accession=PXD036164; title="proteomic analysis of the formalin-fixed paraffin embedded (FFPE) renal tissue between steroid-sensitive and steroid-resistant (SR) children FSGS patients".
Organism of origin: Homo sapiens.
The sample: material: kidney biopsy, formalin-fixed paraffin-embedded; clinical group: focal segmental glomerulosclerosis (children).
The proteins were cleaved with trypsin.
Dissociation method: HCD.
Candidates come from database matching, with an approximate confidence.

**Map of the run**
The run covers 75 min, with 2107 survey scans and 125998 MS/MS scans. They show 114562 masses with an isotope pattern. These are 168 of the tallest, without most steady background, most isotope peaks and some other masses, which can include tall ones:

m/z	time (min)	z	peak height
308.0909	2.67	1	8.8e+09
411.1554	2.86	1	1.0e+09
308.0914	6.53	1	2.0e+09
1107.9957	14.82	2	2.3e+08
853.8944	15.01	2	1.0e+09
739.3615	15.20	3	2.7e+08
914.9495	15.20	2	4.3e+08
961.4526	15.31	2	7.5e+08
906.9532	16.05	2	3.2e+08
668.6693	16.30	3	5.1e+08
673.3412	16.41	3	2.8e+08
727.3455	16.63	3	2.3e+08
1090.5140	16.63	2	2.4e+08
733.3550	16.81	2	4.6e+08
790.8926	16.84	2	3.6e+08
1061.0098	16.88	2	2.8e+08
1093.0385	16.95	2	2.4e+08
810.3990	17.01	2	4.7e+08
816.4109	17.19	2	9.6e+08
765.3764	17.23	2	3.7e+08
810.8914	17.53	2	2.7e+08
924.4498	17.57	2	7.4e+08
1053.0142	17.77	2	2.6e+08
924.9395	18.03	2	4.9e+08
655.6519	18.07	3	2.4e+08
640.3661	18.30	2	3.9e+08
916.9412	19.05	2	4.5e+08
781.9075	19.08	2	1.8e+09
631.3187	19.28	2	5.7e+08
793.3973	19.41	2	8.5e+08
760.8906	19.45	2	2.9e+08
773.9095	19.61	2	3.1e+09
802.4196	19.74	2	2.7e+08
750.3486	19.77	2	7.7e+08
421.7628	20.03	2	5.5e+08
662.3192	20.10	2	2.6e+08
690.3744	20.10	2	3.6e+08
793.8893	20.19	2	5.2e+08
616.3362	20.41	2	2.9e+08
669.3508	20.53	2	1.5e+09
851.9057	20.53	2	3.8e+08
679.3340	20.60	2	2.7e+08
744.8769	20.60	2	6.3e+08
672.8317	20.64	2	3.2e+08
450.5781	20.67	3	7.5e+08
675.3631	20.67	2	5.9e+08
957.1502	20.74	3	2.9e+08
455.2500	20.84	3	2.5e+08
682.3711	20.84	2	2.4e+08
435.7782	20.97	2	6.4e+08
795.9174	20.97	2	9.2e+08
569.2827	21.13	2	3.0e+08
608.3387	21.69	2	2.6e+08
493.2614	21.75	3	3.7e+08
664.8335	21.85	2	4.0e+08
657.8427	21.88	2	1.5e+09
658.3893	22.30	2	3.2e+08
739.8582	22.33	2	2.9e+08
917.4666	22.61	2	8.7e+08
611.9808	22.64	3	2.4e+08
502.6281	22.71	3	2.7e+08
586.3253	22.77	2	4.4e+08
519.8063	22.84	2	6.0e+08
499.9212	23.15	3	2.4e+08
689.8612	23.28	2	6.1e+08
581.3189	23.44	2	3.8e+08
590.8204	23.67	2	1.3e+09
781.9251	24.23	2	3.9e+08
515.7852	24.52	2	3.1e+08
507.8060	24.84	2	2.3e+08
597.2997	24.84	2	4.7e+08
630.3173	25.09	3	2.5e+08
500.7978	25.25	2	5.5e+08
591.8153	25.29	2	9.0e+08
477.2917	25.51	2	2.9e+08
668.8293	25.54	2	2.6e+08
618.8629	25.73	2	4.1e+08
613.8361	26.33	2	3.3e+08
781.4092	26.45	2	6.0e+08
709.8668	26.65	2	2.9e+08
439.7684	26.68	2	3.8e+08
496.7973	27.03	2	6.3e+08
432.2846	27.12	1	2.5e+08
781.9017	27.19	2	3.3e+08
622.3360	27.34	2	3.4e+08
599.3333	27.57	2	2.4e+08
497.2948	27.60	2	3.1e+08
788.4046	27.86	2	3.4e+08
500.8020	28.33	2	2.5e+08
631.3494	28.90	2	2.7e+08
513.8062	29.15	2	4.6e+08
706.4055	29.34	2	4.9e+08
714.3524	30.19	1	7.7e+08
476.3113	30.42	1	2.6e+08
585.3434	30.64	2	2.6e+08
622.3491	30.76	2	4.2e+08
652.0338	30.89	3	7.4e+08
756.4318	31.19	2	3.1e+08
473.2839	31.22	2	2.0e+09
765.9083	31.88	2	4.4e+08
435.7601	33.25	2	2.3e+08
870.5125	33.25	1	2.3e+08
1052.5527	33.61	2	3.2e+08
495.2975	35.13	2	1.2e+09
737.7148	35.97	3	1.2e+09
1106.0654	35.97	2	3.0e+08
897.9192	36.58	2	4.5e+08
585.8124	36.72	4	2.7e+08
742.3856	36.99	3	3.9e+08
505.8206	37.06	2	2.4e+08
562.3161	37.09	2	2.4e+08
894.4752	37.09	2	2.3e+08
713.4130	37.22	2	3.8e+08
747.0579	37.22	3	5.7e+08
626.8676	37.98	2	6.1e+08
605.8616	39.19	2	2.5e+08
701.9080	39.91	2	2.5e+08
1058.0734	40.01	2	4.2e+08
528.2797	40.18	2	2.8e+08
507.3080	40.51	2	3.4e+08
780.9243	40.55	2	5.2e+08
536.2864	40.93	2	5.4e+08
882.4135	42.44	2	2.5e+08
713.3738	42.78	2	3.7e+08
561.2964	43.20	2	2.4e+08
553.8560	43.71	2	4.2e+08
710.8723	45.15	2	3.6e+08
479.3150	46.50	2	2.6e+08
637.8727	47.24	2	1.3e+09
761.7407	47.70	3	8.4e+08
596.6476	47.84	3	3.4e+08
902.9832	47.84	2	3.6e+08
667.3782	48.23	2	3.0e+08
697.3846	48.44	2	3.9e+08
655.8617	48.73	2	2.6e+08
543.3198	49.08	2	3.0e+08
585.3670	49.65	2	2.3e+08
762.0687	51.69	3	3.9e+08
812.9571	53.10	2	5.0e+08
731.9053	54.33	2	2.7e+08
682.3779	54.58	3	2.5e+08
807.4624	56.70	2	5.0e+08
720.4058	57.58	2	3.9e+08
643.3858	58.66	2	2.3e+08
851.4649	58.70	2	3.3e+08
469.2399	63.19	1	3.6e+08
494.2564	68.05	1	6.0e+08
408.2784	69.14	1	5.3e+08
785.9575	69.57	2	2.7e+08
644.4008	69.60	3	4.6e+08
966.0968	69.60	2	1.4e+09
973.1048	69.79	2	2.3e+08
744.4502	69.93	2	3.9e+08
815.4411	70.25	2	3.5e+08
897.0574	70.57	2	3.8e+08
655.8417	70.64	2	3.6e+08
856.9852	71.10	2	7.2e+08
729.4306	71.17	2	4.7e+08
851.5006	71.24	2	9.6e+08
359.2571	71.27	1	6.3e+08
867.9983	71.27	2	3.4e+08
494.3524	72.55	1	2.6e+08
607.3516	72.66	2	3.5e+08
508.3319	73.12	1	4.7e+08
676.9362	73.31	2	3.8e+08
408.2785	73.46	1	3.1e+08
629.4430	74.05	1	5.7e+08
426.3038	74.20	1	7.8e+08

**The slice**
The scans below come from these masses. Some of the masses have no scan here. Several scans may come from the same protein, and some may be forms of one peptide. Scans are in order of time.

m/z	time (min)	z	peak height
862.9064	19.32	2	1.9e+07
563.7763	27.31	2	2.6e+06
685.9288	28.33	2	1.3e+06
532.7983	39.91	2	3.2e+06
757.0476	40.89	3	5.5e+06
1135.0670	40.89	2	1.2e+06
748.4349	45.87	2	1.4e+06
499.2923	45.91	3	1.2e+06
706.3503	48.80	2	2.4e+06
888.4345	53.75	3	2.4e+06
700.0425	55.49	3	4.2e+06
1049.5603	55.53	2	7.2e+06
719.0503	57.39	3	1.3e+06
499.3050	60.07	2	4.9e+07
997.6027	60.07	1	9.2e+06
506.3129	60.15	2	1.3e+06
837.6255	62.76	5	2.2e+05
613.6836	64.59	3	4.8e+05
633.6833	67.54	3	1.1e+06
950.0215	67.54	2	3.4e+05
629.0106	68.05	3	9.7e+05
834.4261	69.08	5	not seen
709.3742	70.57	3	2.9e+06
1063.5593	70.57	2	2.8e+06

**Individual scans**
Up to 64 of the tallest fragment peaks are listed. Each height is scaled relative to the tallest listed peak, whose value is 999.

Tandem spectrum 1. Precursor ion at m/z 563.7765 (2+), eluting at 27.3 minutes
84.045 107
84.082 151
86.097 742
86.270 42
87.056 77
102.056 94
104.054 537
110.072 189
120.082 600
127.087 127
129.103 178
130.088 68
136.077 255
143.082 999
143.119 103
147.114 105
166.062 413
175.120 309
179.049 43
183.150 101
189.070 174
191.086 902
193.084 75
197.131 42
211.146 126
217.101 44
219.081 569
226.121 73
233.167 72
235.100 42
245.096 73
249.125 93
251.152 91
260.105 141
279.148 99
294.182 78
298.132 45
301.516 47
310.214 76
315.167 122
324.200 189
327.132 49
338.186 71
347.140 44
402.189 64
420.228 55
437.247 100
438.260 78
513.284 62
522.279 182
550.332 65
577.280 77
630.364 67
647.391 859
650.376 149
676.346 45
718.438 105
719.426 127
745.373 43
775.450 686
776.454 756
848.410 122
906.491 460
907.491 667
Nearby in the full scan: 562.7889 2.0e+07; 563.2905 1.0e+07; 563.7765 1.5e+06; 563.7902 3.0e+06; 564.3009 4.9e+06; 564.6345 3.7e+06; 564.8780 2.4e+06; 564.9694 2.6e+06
Annotated peaks:
mz,ion
147.11,y1
294.18,y2
522.28,y4
848.41,y7
166.06,b1
279.15,b2
129.10,y1-H2O
130.09,y1-NH3
251.15,a2
327.13,PND internal
84.08,imm. K-NH3
86.10,imm. L/I
87.06,imm. N
104.05,imm. M
110.07,imm. H
120.08,imm. F
Candidate: [Formyl]-HLPNDPMFK (low)
Source protein: Citrate synthase, mitochondrial (CS, O75390), if the peptide is right

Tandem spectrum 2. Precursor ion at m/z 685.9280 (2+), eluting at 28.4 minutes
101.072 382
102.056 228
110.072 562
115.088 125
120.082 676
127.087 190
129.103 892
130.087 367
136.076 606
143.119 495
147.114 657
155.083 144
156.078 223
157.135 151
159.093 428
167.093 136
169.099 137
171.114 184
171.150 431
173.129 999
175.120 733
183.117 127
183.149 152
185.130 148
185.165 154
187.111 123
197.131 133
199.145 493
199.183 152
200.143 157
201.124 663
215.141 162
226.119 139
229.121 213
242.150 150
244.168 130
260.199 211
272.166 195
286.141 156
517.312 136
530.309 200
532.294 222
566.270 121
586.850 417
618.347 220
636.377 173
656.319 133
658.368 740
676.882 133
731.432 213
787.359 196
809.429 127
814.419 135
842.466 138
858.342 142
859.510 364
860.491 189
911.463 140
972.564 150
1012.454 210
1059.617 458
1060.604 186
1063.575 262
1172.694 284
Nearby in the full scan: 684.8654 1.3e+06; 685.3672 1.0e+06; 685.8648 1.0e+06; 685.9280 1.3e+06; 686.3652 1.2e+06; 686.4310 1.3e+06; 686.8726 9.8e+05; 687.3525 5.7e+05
Annotated peaks:
mz,ion
175.12,y1
517.31,y4
618.35,y5
731.43,y6
859.51,y7
1059.62,y9
530.31,y9^2+
1172.69,y10
586.85,y10^2+
636.38,y11^2+
199.15,b2
842.47,y7-NH3
171.15,a2
101.07,imm. Q
102.06,imm. E
Candidate: VVISLQLTAEK[Methyl]R (medium) or VVISLQLTAE[Methyl]KR (very low)
The fragments leave the site open.
Source protein: Peroxiredoxin-6 (PRDX6, P30041)

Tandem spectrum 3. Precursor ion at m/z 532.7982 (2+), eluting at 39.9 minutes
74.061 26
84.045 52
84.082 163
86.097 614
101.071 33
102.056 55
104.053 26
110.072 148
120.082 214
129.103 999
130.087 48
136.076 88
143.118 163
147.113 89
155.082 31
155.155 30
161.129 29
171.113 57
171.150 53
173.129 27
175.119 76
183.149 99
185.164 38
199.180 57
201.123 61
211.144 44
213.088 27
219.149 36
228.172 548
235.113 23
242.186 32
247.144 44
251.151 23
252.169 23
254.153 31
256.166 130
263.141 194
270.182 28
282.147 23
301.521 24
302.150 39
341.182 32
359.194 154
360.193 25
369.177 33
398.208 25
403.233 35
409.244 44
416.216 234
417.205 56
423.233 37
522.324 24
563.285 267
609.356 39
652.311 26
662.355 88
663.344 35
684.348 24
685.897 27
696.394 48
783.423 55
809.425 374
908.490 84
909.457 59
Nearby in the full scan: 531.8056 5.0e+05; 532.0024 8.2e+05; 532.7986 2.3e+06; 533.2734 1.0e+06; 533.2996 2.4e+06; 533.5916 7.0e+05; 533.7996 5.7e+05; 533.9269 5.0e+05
Annotated peaks:
mz,ion
147.11,y1
359.19,y3
416.22,y4
563.29,y5
282.15,y5^2+
662.36,y6
809.43,y7
908.49,y8
256.17,b2
403.23,b3
130.09,y1-NH3
341.18,y3-H2O
398.21,y4-H2O
129.10,a1
228.17,a2
155.08,GP internal
213.09,PD internal
219.15,VF-CO internal
247.14,VF internal
302.15,FGP internal
84.08,imm. K-NH3
120.08,imm. F
Candidate: [Carbamidomethyl]-VVFVFGPDK (fairly high)
Source protein: Peroxiredoxin-6 (PRDX6, P30041)

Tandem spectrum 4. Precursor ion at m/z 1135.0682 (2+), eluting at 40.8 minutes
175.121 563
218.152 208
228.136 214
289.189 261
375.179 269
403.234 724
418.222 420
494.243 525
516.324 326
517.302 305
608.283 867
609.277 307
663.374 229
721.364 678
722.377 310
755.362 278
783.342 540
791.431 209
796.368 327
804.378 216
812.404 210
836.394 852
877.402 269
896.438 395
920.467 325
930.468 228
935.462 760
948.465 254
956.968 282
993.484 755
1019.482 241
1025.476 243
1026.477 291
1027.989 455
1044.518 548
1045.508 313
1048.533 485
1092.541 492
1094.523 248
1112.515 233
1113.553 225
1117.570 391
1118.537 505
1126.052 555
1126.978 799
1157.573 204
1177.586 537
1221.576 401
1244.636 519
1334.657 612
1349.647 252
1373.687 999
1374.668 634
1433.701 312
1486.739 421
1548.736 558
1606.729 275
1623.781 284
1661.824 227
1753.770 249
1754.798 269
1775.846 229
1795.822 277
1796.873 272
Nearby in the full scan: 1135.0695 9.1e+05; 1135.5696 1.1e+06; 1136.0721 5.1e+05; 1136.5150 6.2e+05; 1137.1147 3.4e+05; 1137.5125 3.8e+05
Annotated peaks:
mz,ion
175.12,y1
418.22,y3
930.47,y8
1044.52,y9
1244.64,y11
1373.69,y12
1486.74,y13
812.40,y14^2+
1027.99,y18^2+
783.34,b7
896.44,b8
1025.48,b9
1112.52,b10
1019.48,y18-NH3^2+
1126.05,parent-H2O^2+
1026.48,b9 isotope
Candidate: TIC[Carbamidomethyl]VGDHIESINGENIVGWR (high)
Source protein: PDZ domain-containing protein GIPC2 (GIPC2, Q8TF65)

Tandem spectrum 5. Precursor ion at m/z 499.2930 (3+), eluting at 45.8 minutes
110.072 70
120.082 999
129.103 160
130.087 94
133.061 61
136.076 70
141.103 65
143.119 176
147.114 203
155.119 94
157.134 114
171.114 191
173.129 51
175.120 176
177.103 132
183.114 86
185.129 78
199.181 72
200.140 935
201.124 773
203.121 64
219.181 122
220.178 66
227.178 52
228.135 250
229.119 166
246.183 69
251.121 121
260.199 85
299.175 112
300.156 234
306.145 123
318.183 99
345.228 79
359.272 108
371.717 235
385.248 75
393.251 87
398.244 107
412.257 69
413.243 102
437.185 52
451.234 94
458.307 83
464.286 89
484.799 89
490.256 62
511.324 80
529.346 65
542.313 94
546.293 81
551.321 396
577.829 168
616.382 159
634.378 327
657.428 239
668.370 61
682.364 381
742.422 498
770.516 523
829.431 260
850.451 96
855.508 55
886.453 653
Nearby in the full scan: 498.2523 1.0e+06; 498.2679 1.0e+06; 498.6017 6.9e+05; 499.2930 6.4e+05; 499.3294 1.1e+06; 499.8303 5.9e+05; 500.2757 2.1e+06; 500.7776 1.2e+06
Annotated peaks:
mz,ion
175.12,y1
742.42,y6
371.72,y6^2+
855.51,y7
484.80,y8^2+
542.31,y9^2+
577.83,y10^2+
634.38,y11^2+
229.12,b2
413.24,b4
201.12,a2
385.25,a4
300.16,LAD internal
Candidate: DILADLIPK[Methyl]EQAR (low) or DILADLIPKE[Methyl]QAR (very low)
The fragments leave the site open.
Source protein: Citrate synthase, mitochondrial (CS, O75390)

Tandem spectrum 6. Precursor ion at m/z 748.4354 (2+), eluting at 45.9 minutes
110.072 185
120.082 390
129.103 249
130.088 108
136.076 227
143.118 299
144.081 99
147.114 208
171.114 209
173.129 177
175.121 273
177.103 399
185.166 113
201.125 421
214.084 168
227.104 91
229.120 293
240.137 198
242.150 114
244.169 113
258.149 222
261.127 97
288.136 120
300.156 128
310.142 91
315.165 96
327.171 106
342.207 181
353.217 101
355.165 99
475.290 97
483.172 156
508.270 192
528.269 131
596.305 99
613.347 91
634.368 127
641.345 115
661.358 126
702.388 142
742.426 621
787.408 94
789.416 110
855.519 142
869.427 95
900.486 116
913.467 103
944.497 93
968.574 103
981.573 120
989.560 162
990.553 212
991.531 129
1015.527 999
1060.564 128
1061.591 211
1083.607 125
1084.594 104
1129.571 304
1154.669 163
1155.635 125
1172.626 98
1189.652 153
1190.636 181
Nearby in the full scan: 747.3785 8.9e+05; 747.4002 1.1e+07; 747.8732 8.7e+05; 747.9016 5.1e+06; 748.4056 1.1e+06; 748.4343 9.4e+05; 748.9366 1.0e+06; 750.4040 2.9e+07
Annotated peaks:
mz,ion
175.12,y1
742.43,y6
855.52,y7
968.57,y8
1083.61,y9
1154.67,y10
634.37,y11^2+
229.12,b2
342.21,b3
528.27,b5
641.35,b6
201.13,a2
300.16,LAD internal
Candidate: DILADLIPK[Methyl]EQAR (low) or DILADLIPKE[Methyl]QAR (very low)
The fragments leave the site open.
Source protein: Citrate synthase, mitochondrial (CS, O75390)

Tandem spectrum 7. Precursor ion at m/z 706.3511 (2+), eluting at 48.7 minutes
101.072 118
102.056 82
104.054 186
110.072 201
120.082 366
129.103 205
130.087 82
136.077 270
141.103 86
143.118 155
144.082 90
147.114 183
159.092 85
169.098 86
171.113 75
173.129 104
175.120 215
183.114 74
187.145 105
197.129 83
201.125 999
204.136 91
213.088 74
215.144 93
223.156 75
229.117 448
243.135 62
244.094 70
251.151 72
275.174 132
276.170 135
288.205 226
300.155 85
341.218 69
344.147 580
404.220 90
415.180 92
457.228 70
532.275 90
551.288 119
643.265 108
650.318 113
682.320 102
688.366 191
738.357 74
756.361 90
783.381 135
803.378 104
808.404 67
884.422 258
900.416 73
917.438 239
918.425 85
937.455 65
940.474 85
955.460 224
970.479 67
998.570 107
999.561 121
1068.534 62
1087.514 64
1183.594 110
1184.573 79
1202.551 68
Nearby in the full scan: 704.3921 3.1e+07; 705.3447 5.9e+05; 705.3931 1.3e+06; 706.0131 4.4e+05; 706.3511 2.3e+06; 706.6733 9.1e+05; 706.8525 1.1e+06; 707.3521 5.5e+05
Annotated peaks:
mz,ion
147.11,y1
204.14,y2
275.17,y3
404.22,y4
551.29,y5
682.32,y6
783.38,y7
884.42,y8
955.46,y9
1068.53,y10
229.12,b2
344.15,b3
457.23,b4
129.10,y1-H2O
130.09,y1-NH3
937.46,y9-H2O
201.13,a2
300.16,DLA internal
102.06,imm. E
104.05,imm. M
120.08,imm. F
Candidate: DIDLATTMFEAGK (high)
Source protein: PDZ domain-containing protein GIPC2 (GIPC2, Q8TF65)

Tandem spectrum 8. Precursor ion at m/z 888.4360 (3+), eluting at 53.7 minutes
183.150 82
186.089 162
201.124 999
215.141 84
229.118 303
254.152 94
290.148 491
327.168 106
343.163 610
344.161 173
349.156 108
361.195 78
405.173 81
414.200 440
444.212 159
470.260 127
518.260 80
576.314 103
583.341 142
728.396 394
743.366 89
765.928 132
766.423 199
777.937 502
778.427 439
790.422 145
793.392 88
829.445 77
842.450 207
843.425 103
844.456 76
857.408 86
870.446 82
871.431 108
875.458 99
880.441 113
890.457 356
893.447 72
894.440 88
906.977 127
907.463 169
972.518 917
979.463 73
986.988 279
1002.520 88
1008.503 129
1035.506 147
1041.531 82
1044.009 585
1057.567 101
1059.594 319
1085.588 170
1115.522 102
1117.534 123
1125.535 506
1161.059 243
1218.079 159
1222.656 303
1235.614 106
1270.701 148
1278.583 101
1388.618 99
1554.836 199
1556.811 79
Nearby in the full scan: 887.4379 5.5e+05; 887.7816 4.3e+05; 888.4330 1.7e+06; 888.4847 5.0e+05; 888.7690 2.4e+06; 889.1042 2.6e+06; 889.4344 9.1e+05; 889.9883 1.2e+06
Annotated peaks:
mz,ion
290.15,y2
405.17,y3
518.26,y4
728.40,y6
875.46,y7
972.52,y8
1085.59,y9
1554.84,y13
777.94,y13^2+
842.45,y14^2+
906.98,y15^2+
986.99,y16^2+
1044.01,y17^2+
1125.54,y18^2+
1161.06,y19^2+
1218.08,y20^2+
229.12,b2
343.16,b3
414.20,b4
1035.51,y17-NH3^2+
201.12,a2
186.09,NA internal
470.26,PTEK[Methyl] internal
583.34,PTEK[Methyl]L internal
Candidate: DINAYNC[Carbamidomethyl]EEPTEK[Methyl]LPFPIIDDR (medium) or DINAYNC[Carbamidomethyl]EEPTE[Methyl]KLPFPIIDDR (very low)
The fragments leave the site open.
Source protein: Peroxiredoxin-6 (PRDX6, P30041)

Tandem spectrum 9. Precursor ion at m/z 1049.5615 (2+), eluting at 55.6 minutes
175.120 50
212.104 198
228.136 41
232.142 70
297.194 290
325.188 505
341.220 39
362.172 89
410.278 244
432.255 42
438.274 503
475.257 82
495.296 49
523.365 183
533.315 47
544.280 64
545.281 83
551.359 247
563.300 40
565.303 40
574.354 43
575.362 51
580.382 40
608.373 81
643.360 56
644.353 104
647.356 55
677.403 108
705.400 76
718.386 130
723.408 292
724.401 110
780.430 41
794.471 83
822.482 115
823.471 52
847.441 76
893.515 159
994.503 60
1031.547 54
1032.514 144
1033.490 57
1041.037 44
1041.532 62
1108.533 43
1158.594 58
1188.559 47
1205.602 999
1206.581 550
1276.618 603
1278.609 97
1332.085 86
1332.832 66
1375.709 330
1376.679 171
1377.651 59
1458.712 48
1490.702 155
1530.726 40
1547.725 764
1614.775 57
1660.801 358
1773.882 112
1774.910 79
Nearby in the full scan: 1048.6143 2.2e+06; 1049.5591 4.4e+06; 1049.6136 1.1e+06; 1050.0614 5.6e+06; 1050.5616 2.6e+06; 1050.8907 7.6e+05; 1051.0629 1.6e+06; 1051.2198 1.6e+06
Annotated peaks:
mz,ion
175.12,y1
232.14,y2
432.26,y4
647.36,y6
718.39,y7
847.44,y8
994.50,y9
1108.53,y10
1205.60,y11
1276.62,y12
1375.71,y13
1490.70,y14
1547.73,y15
1660.80,y16
1773.88,y17
212.10,b3
325.19,b4
438.27,b5
551.36,b6
608.37,b7
723.41,b8
822.48,b9
893.52,b10
1188.56,y11-NH3
1530.73,y15-NH3
705.40,b8-H2O
297.19,a4
410.28,a5
523.37,a6
580.38,a7
1041.04,parent-NH3^2+
228.14,GGL internal
341.22,GGLL internal
1041.53,parent-NH3^2+ isotope
Candidate: PGGLLLGDVAPNFEANTTVGR (high)
Source protein: Peroxiredoxin-6 (PRDX6, P30041)

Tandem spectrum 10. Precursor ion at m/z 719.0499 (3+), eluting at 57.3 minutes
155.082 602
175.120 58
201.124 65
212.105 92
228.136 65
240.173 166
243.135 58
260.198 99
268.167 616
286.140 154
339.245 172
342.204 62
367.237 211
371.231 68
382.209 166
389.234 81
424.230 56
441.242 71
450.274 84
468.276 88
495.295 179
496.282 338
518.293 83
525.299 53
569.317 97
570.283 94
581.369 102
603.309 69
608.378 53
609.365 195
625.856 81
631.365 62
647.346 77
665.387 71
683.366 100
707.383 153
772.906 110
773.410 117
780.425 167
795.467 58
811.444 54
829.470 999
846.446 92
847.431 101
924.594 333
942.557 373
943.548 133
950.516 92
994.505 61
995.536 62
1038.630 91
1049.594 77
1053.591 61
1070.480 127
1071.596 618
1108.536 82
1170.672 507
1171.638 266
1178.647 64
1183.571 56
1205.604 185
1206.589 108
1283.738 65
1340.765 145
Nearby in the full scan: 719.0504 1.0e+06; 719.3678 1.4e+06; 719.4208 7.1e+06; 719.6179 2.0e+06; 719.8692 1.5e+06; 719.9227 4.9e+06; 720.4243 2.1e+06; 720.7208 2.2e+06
Relative to scan 9, the neutral mass is about 57.02 Da heavier. Recurring here: that scan's y1, y6, y8, y9, y10 and y11. Shifted by that mass: scan 9's b4 to 382.21, b5 to 495.30, b6 to 608.38, b7 to 665.39, b8 to 780.43.
Annotated peaks:
mz,ion
175.12,y1
647.35,y6
847.43,y8
994.51,y9
1108.54,y10
1205.60,y11
603.31,y11^2+
155.08,b1
212.11,b2
382.21,b4
495.30,b5
608.38,b6
665.39,b7
780.43,b8
950.52,b10
228.14,GGL internal
268.17,VAP internal
286.14,LGD internal
Candidate: [Carbamidomethyl]-PGGLLLGDVAPNFEANTTVGR (low)
Source protein: Peroxiredoxin-6 (PRDX6, P30041), if the peptide is right

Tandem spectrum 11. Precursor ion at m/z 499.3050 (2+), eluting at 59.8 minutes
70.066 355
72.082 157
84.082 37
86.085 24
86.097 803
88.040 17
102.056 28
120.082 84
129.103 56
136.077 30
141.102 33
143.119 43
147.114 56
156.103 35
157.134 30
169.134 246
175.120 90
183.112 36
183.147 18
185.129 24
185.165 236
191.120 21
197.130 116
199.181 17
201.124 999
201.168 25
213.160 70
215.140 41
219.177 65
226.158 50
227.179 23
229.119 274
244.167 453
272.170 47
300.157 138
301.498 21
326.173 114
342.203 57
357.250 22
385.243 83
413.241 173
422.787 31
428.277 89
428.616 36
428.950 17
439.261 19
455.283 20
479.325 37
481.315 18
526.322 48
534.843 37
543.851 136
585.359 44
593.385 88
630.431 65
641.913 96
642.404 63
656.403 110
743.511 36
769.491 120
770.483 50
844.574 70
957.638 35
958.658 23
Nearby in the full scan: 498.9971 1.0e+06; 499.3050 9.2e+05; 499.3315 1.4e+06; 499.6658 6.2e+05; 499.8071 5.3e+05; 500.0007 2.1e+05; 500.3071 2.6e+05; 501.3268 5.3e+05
Annotated peaks:
mz,ion
147.11,y1
244.17,y2
357.25,y3
585.36,y5
656.40,y6
769.49,y7
385.24,y7^2+
229.12,b2
342.20,b3
413.24,b4
129.10,y1-H2O
226.16,y2-H2O
88.04,a1
201.12,a2
157.13,LA-CO internal
185.13,LA internal
300.16,LAD internal
439.26,DLIP internal
70.07,imm. P
84.08,imm. K-NH3
86.10,imm. L/I
Candidate: DILADLIPK (high)
Source protein: Citrate synthase, mitochondrial (CS, O75390)

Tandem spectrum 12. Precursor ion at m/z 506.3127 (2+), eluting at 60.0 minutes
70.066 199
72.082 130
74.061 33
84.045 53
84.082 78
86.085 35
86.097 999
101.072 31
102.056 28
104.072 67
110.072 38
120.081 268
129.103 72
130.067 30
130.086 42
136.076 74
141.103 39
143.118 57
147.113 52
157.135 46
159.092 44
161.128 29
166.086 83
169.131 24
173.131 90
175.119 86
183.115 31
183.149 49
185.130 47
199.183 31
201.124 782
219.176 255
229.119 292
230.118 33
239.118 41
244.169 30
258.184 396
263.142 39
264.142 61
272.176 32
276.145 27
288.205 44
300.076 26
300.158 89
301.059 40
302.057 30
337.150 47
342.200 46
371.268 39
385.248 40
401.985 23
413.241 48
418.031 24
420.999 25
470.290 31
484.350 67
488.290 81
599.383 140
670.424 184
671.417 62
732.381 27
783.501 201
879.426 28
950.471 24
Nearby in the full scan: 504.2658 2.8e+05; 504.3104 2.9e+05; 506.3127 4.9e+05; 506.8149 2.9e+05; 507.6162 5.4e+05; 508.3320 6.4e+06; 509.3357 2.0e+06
Annotated peaks: nothing assigned
Candidate: not identified

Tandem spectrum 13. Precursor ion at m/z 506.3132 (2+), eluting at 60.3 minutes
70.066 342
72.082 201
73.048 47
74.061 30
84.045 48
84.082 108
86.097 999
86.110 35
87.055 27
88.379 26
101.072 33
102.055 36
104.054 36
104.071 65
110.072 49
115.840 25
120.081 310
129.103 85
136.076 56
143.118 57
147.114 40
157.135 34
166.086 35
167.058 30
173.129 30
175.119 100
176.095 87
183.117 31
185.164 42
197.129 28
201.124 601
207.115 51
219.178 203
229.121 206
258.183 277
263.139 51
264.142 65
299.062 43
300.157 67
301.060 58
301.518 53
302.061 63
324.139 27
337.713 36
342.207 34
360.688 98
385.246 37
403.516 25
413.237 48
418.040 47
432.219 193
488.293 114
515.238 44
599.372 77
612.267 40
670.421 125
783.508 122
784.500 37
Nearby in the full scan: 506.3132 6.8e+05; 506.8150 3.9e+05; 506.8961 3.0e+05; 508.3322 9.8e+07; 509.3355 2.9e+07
Annotated peaks: nothing assigned
Candidate: no confident match

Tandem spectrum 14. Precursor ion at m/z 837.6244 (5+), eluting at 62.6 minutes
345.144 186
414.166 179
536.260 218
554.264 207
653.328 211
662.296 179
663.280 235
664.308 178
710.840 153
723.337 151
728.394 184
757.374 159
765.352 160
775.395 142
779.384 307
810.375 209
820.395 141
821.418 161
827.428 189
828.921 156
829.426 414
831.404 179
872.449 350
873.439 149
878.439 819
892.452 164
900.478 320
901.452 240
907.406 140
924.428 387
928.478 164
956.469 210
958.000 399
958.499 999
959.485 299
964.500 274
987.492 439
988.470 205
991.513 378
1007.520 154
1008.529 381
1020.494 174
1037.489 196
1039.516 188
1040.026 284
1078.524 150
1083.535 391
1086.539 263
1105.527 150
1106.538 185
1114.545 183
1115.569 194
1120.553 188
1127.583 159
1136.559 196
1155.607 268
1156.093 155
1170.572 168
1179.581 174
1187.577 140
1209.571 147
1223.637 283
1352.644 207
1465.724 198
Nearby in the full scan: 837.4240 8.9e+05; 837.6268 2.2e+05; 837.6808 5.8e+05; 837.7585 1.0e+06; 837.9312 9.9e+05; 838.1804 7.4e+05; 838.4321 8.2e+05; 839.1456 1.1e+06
Annotated peaks:
mz,ion
723.34,y6
810.38,y7
924.43,y8
1037.49,y9
1209.57,y11
1086.54,b20^2+
959.49,b27^3+
907.41,y8-NH3
1020.49,y9-NH3
Candidate: AALPSHVVTM[Oxidation]LDNFPTNLHPM[Oxidation]SQLSAAVTALNSESNFAR (low)
Source protein: Citrate synthase, mitochondrial (CS, O75390), if the peptide is right

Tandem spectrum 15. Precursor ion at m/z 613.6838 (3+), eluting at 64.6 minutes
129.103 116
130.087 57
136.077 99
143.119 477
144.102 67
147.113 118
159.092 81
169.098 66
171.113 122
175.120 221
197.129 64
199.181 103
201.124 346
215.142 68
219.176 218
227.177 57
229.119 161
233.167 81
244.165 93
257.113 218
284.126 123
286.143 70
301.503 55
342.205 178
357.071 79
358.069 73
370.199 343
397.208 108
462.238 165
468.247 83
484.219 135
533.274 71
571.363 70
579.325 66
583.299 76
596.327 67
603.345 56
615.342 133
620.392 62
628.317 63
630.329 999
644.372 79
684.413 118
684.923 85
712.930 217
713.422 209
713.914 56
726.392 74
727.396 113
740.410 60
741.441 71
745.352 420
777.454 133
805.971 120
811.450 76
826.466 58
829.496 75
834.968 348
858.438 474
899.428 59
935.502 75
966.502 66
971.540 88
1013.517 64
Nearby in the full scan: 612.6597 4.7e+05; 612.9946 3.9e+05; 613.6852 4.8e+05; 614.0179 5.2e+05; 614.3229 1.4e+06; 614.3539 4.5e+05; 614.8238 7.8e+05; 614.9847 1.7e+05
Annotated peaks:
mz,ion
175.12,y1
603.35,y5
571.36,y10^2+
684.41,y12^2+
712.93,y13^2+
777.45,y14^2+
834.97,y15^2+
171.11,b2
286.14,b3
143.12,a2
284.13,EGP internal
342.21,DII internal
397.21,PEGL internal
Candidate: GIDEGPEGLK[Methyl]LISDIIR (very low)
Source protein: Glycerol-3-phosphate dehydrogenase 1-like protein (GPD1L, Q8N335), if the peptide is right

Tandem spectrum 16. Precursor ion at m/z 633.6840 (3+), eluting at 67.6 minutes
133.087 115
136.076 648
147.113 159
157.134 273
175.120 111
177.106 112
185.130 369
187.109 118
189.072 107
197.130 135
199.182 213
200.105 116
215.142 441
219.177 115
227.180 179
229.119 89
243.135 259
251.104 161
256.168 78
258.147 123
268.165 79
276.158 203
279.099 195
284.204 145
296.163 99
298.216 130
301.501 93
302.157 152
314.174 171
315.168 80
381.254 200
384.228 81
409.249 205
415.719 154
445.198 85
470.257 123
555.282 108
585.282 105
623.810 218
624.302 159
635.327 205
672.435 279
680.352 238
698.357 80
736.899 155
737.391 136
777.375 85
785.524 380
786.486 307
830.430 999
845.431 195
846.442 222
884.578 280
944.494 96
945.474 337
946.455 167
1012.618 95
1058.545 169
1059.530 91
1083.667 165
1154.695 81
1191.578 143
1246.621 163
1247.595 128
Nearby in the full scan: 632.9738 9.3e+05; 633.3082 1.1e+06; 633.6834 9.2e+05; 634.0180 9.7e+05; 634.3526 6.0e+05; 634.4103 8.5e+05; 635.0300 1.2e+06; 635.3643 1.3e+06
Annotated peaks:
mz,ion
147.11,y1
276.16,y2
830.43,y7
415.72,y7^2+
945.47,y8
1058.55,y9
1246.62,y11
623.81,y11^2+
680.35,y12^2+
736.90,y13^2+
243.14,b2
314.17,b3
258.15,y2-H2O
296.16,b3-H2O
409.25,b4-H2O
215.14,a2
298.22,LAI internal
302.16,LGM internal
555.28,PAEK[Methyl]D internal
Candidate: ELAILLGMLDPAEK[Methyl]DEK (low) or ELAILLGMLDPAE[Methyl]KDEK (very low) or ELAILLGMLDPAEKD[Methyl]EK (very low)
The fragments leave the site open.
Source protein: Peroxiredoxin-6 (PRDX6, P30041)

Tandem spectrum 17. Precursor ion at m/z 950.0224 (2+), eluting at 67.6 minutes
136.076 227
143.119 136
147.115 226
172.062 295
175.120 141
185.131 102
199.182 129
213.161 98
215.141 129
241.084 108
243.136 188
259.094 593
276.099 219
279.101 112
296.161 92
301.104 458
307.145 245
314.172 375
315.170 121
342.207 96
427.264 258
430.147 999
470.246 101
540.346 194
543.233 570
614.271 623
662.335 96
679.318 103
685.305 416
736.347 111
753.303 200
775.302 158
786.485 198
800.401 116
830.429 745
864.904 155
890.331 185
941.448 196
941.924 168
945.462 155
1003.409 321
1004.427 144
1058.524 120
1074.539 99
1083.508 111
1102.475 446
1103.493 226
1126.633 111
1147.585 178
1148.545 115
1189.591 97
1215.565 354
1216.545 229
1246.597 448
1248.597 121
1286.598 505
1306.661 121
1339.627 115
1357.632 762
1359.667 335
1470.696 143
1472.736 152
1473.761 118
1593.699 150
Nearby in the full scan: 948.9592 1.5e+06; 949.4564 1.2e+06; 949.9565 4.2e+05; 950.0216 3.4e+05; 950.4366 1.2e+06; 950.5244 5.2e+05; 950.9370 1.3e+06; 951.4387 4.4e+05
Annotated peaks:
mz,ion
147.12,y1
662.34,y5
830.43,y7
945.46,y8
1058.52,y9
1189.59,y10
1246.60,y11
1359.67,y12
243.14,b2
314.17,b3
540.35,b5
296.16,b3-H2O
215.14,a2
Candidate: ELAILLGMLDPAEK[Methyl]DEK (low) or ELAILLGMLDPAEKDE[Methyl]K (very low) or ELAILLGMLDPAE[Methyl]KDEK (very low) or ELAILLGMLDPAEKD[Methyl]EK (very low)
The fragments leave the site open.
Source protein: Peroxiredoxin-6 (PRDX6, P30041)

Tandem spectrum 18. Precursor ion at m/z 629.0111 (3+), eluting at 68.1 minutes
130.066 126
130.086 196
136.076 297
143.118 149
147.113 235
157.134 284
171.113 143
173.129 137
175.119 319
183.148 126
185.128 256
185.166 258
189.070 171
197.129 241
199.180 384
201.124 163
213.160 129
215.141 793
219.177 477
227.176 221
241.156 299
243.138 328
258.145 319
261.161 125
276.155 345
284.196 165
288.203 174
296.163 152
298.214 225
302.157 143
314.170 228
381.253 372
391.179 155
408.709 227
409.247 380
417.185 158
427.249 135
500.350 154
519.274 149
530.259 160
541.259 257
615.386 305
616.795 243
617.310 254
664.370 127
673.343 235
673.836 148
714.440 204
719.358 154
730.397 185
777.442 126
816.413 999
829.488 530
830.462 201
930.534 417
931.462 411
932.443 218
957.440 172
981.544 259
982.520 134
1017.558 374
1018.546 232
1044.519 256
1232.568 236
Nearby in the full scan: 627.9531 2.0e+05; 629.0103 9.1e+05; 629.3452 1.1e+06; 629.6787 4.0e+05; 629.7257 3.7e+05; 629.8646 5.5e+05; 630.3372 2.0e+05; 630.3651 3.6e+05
Annotated peaks:
mz,ion
147.11,y1
276.16,y2
391.18,y3
519.27,y4
719.36,y6
816.41,y7
408.71,y7^2+
1044.52,y9
1232.57,y11
616.80,y11^2+
673.34,y12^2+
243.14,b2
314.17,b3
427.25,b4
130.09,y1-NH3
258.15,y2-H2O
130.07,y2-NH3^2+
296.16,b3-H2O
409.25,b4-H2O
215.14,a2
284.20,LLG internal
298.21,LAI internal
541.26,PAEKD internal
Candidate: ELAILLGMLDPAEKDEK (high)
Source protein: Peroxiredoxin-6 (PRDX6, P30041)

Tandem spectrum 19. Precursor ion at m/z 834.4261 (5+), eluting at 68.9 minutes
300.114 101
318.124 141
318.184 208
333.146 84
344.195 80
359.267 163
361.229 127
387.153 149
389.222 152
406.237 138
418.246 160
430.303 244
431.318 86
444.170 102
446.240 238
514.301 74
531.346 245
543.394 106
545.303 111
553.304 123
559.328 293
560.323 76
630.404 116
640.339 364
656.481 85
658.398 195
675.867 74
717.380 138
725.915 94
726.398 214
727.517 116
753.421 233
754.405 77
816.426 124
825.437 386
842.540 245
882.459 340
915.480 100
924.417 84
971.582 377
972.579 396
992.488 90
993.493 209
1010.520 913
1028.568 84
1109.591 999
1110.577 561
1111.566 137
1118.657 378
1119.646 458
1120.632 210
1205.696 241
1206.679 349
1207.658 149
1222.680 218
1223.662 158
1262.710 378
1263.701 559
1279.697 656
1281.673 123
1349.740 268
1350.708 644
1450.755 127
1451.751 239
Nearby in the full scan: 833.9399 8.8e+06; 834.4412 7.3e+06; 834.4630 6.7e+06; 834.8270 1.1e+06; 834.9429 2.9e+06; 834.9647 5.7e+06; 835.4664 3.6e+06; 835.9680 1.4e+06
Annotated peaks:
mz,ion
924.42,y8
1450.76,y14
Candidate: AALPSHVVTM[Oxidation]LDNFPTNLHPMSQLSAAVTALNSESNFAR (very low) or AALPSHVVTMLDNFPTNLHPM[Oxidation]SQLSAAVTALNSESNFAR (very low) or PPLGDRPSTPGTKPNIC[Carbamidomethyl]DGNFNTVALFRGEM[Oxidation]FVFKDR as its M+1 isotope (very low)
Source protein: Citrate synthase, mitochondrial (CS, O75390), if the peptide is right
Likely co-fragmented peptide: LGFAGLVQEISFGTTK (2+), giving b3 318.18, b5 446.24, y8 882.46, y9 1010.52, y10 1109.59, y12 1279.70

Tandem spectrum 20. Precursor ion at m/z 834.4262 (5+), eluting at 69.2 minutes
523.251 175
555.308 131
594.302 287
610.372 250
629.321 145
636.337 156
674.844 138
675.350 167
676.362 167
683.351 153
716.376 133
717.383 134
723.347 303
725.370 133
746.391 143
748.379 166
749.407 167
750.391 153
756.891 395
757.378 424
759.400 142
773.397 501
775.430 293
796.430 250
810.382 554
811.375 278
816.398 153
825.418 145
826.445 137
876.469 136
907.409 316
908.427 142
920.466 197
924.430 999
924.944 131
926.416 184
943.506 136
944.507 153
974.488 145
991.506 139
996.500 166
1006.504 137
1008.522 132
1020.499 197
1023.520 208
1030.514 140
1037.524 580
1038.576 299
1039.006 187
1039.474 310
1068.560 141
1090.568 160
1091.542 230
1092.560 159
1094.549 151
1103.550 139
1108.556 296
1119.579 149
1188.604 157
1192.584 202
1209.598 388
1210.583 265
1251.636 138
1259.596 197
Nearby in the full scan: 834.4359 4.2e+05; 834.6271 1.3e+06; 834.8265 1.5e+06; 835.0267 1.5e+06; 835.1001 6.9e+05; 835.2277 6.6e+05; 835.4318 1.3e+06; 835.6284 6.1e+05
Annotated peaks:
mz,ion
594.30,y5
723.35,y6
810.38,y7
924.43,y8
1037.52,y9
1108.56,y10
1209.60,y11
1023.52,b10
1251.64,b12
683.35,b13^2+
756.89,b14^2+
1259.60,b23^2+
907.41,y8-NH3
1020.50,y9-NH3
1091.54,y10-NH3
1192.58,y11-NH3
924.94,y18-NH3^2+
1039.01,y20-NH3^2+
674.84,b13-NH3^2+
748.38,b14-NH3^2+
675.35,b13-NH3^2+ isotope
Candidate: AALPSHVVTM[Oxidation]LDNFPTNLHPMSQLSAAVTALNSESNFAR (fairly high)
Source protein: Citrate synthase, mitochondrial (CS, O75390)

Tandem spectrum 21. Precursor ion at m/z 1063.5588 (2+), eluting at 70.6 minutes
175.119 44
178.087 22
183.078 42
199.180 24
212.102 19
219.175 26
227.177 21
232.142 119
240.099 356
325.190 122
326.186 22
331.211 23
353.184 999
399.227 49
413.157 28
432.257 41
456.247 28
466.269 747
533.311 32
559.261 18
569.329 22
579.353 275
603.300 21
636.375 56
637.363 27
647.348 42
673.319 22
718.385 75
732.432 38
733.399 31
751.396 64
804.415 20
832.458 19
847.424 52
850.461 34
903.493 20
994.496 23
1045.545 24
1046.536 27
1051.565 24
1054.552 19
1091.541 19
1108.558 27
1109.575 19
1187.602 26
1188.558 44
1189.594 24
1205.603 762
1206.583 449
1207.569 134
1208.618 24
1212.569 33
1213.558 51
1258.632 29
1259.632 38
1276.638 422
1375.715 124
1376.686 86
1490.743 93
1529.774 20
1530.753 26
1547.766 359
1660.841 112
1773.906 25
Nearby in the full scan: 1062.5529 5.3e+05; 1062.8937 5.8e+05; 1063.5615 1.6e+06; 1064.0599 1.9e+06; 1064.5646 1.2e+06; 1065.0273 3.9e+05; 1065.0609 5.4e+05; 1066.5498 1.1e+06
Relative to scan 9, this peptide measures about 27.99 Da heavier. Shared peaks include that scan's y7, y8, y9, y10, y11, y12, y13 and y17. Shifted by that mass: that scan's b3 to 240.10, b4 to 353.18, b5 to 466.27, b6 to 579.35, b7 to 636.38.
Annotated peaks:
mz,ion
175.12,y1
232.14,y2
331.21,y3
432.26,y4
533.31,y5
647.35,y6
718.39,y7
847.42,y8
994.50,y9
1108.56,y10
1205.60,y11
603.30,y11^2+
1276.64,y12
1375.72,y13
1490.74,y14
1547.77,y15
1660.84,y16
1773.91,y17
183.08,b2
240.10,b3
353.18,b4
466.27,b5
579.35,b6
636.38,b7
751.40,b8
850.46,b9
1187.60,y11-H2O
1188.56,y11-NH3
1258.63,y12-H2O
1259.63,y12-NH3
1530.75,y15-NH3
733.40,b8-H2O
832.46,b9-H2O
903.49,b10-H2O
212.10,a3
325.19,a4
1054.55,parent-H2O^2+
199.18,LL-CO internal
227.18,LL internal
399.23,LLGD internal
Candidate: [Formyl]-PGGLLLGDVAPNFEANTTVGR (fairly high)
Source protein: Peroxiredoxin-6 (PRDX6, P30041)

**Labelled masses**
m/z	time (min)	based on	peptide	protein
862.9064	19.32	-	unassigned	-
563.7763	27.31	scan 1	[Formyl]-HLPNDPMFK (uncertain)	CS, if the peptide is right
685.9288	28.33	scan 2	VVISLQLTAEK[Methyl]R (site uncertain)	PRDX6
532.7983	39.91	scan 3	[Carbamidomethyl]-VVFVFGPDK	PRDX6
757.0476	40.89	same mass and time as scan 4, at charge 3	TIC[Carbamidomethyl]VGDHIESINGENIVGWR	GIPC2
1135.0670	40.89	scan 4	TIC[Carbamidomethyl]VGDHIESINGENIVGWR	GIPC2
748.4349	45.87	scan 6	DILADLIPK[Methyl]EQAR (site uncertain)	CS
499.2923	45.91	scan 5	DILADLIPK[Methyl]EQAR (site uncertain)	CS
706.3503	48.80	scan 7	DIDLATTMFEAGK	GIPC2
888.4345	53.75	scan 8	DINAYNC[Carbamidomethyl]EEPTEK[Methyl]LPFPIIDDR (site uncertain)	PRDX6
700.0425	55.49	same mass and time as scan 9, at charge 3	PGGLLLGDVAPNFEANTTVGR	PRDX6
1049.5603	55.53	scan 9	PGGLLLGDVAPNFEANTTVGR	PRDX6
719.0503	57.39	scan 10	[Carbamidomethyl]-PGGLLLGDVAPNFEANTTVGR (uncertain)	PRDX6, if the peptide is right
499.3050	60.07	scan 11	DILADLIPK	CS
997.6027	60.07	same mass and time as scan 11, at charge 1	DILADLIPK	CS
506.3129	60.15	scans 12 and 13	unassigned	-
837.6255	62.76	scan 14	AALPSHVVTM[Oxidation]LDNFPTNLHPM[Oxidation]SQLSAAVTALNSESNFAR (uncertain)	CS, if the peptide is right
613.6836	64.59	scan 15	GIDEGPEGLK[Methyl]LISDIIR (only a guess)	GPD1L, if the peptide is right
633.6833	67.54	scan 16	ELAILLGMLDPAEK[Methyl]DEK (site uncertain)	PRDX6
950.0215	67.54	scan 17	ELAILLGMLDPAEK[Methyl]DEK (site uncertain)	PRDX6
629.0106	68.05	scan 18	ELAILLGMLDPAEKDEK	PRDX6
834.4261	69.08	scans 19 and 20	AALPSHVVTM[Oxidation]LDNFPTNLHPMSQLSAAVTALNSESNFAR	CS
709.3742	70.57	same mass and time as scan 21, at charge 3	[Formyl]-PGGLLLGDVAPNFEANTTVGR	PRDX6
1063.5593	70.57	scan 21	[Formyl]-PGGLLLGDVAPNFEANTTVGR	PRDX6

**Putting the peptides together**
- Scans 2, 3, 8, 9, 16, 17, 18 and 21: 5 peptides of Peroxiredoxin-6 (PRDX6, P30041). These scans cover residues 2-22, 85-106, 109-125, 133-141 and 163-174 of its 224 residues. Scan 10 may belong here too.
- Scans 4 and 7: 2 peptides of PDZ domain-containing protein GIPC2 (GIPC2, Q8TF65). These scans cover residues 155-174 and 262-274 of its 315 residues.
- Scans 5, 6, 11 and 20: 3 peptides of Citrate synthase, mitochondrial (CS, O75390). These scans cover residues 35-47 and 145-183 of its 466 residues. Scans 1, 14 and 19 may belong here too.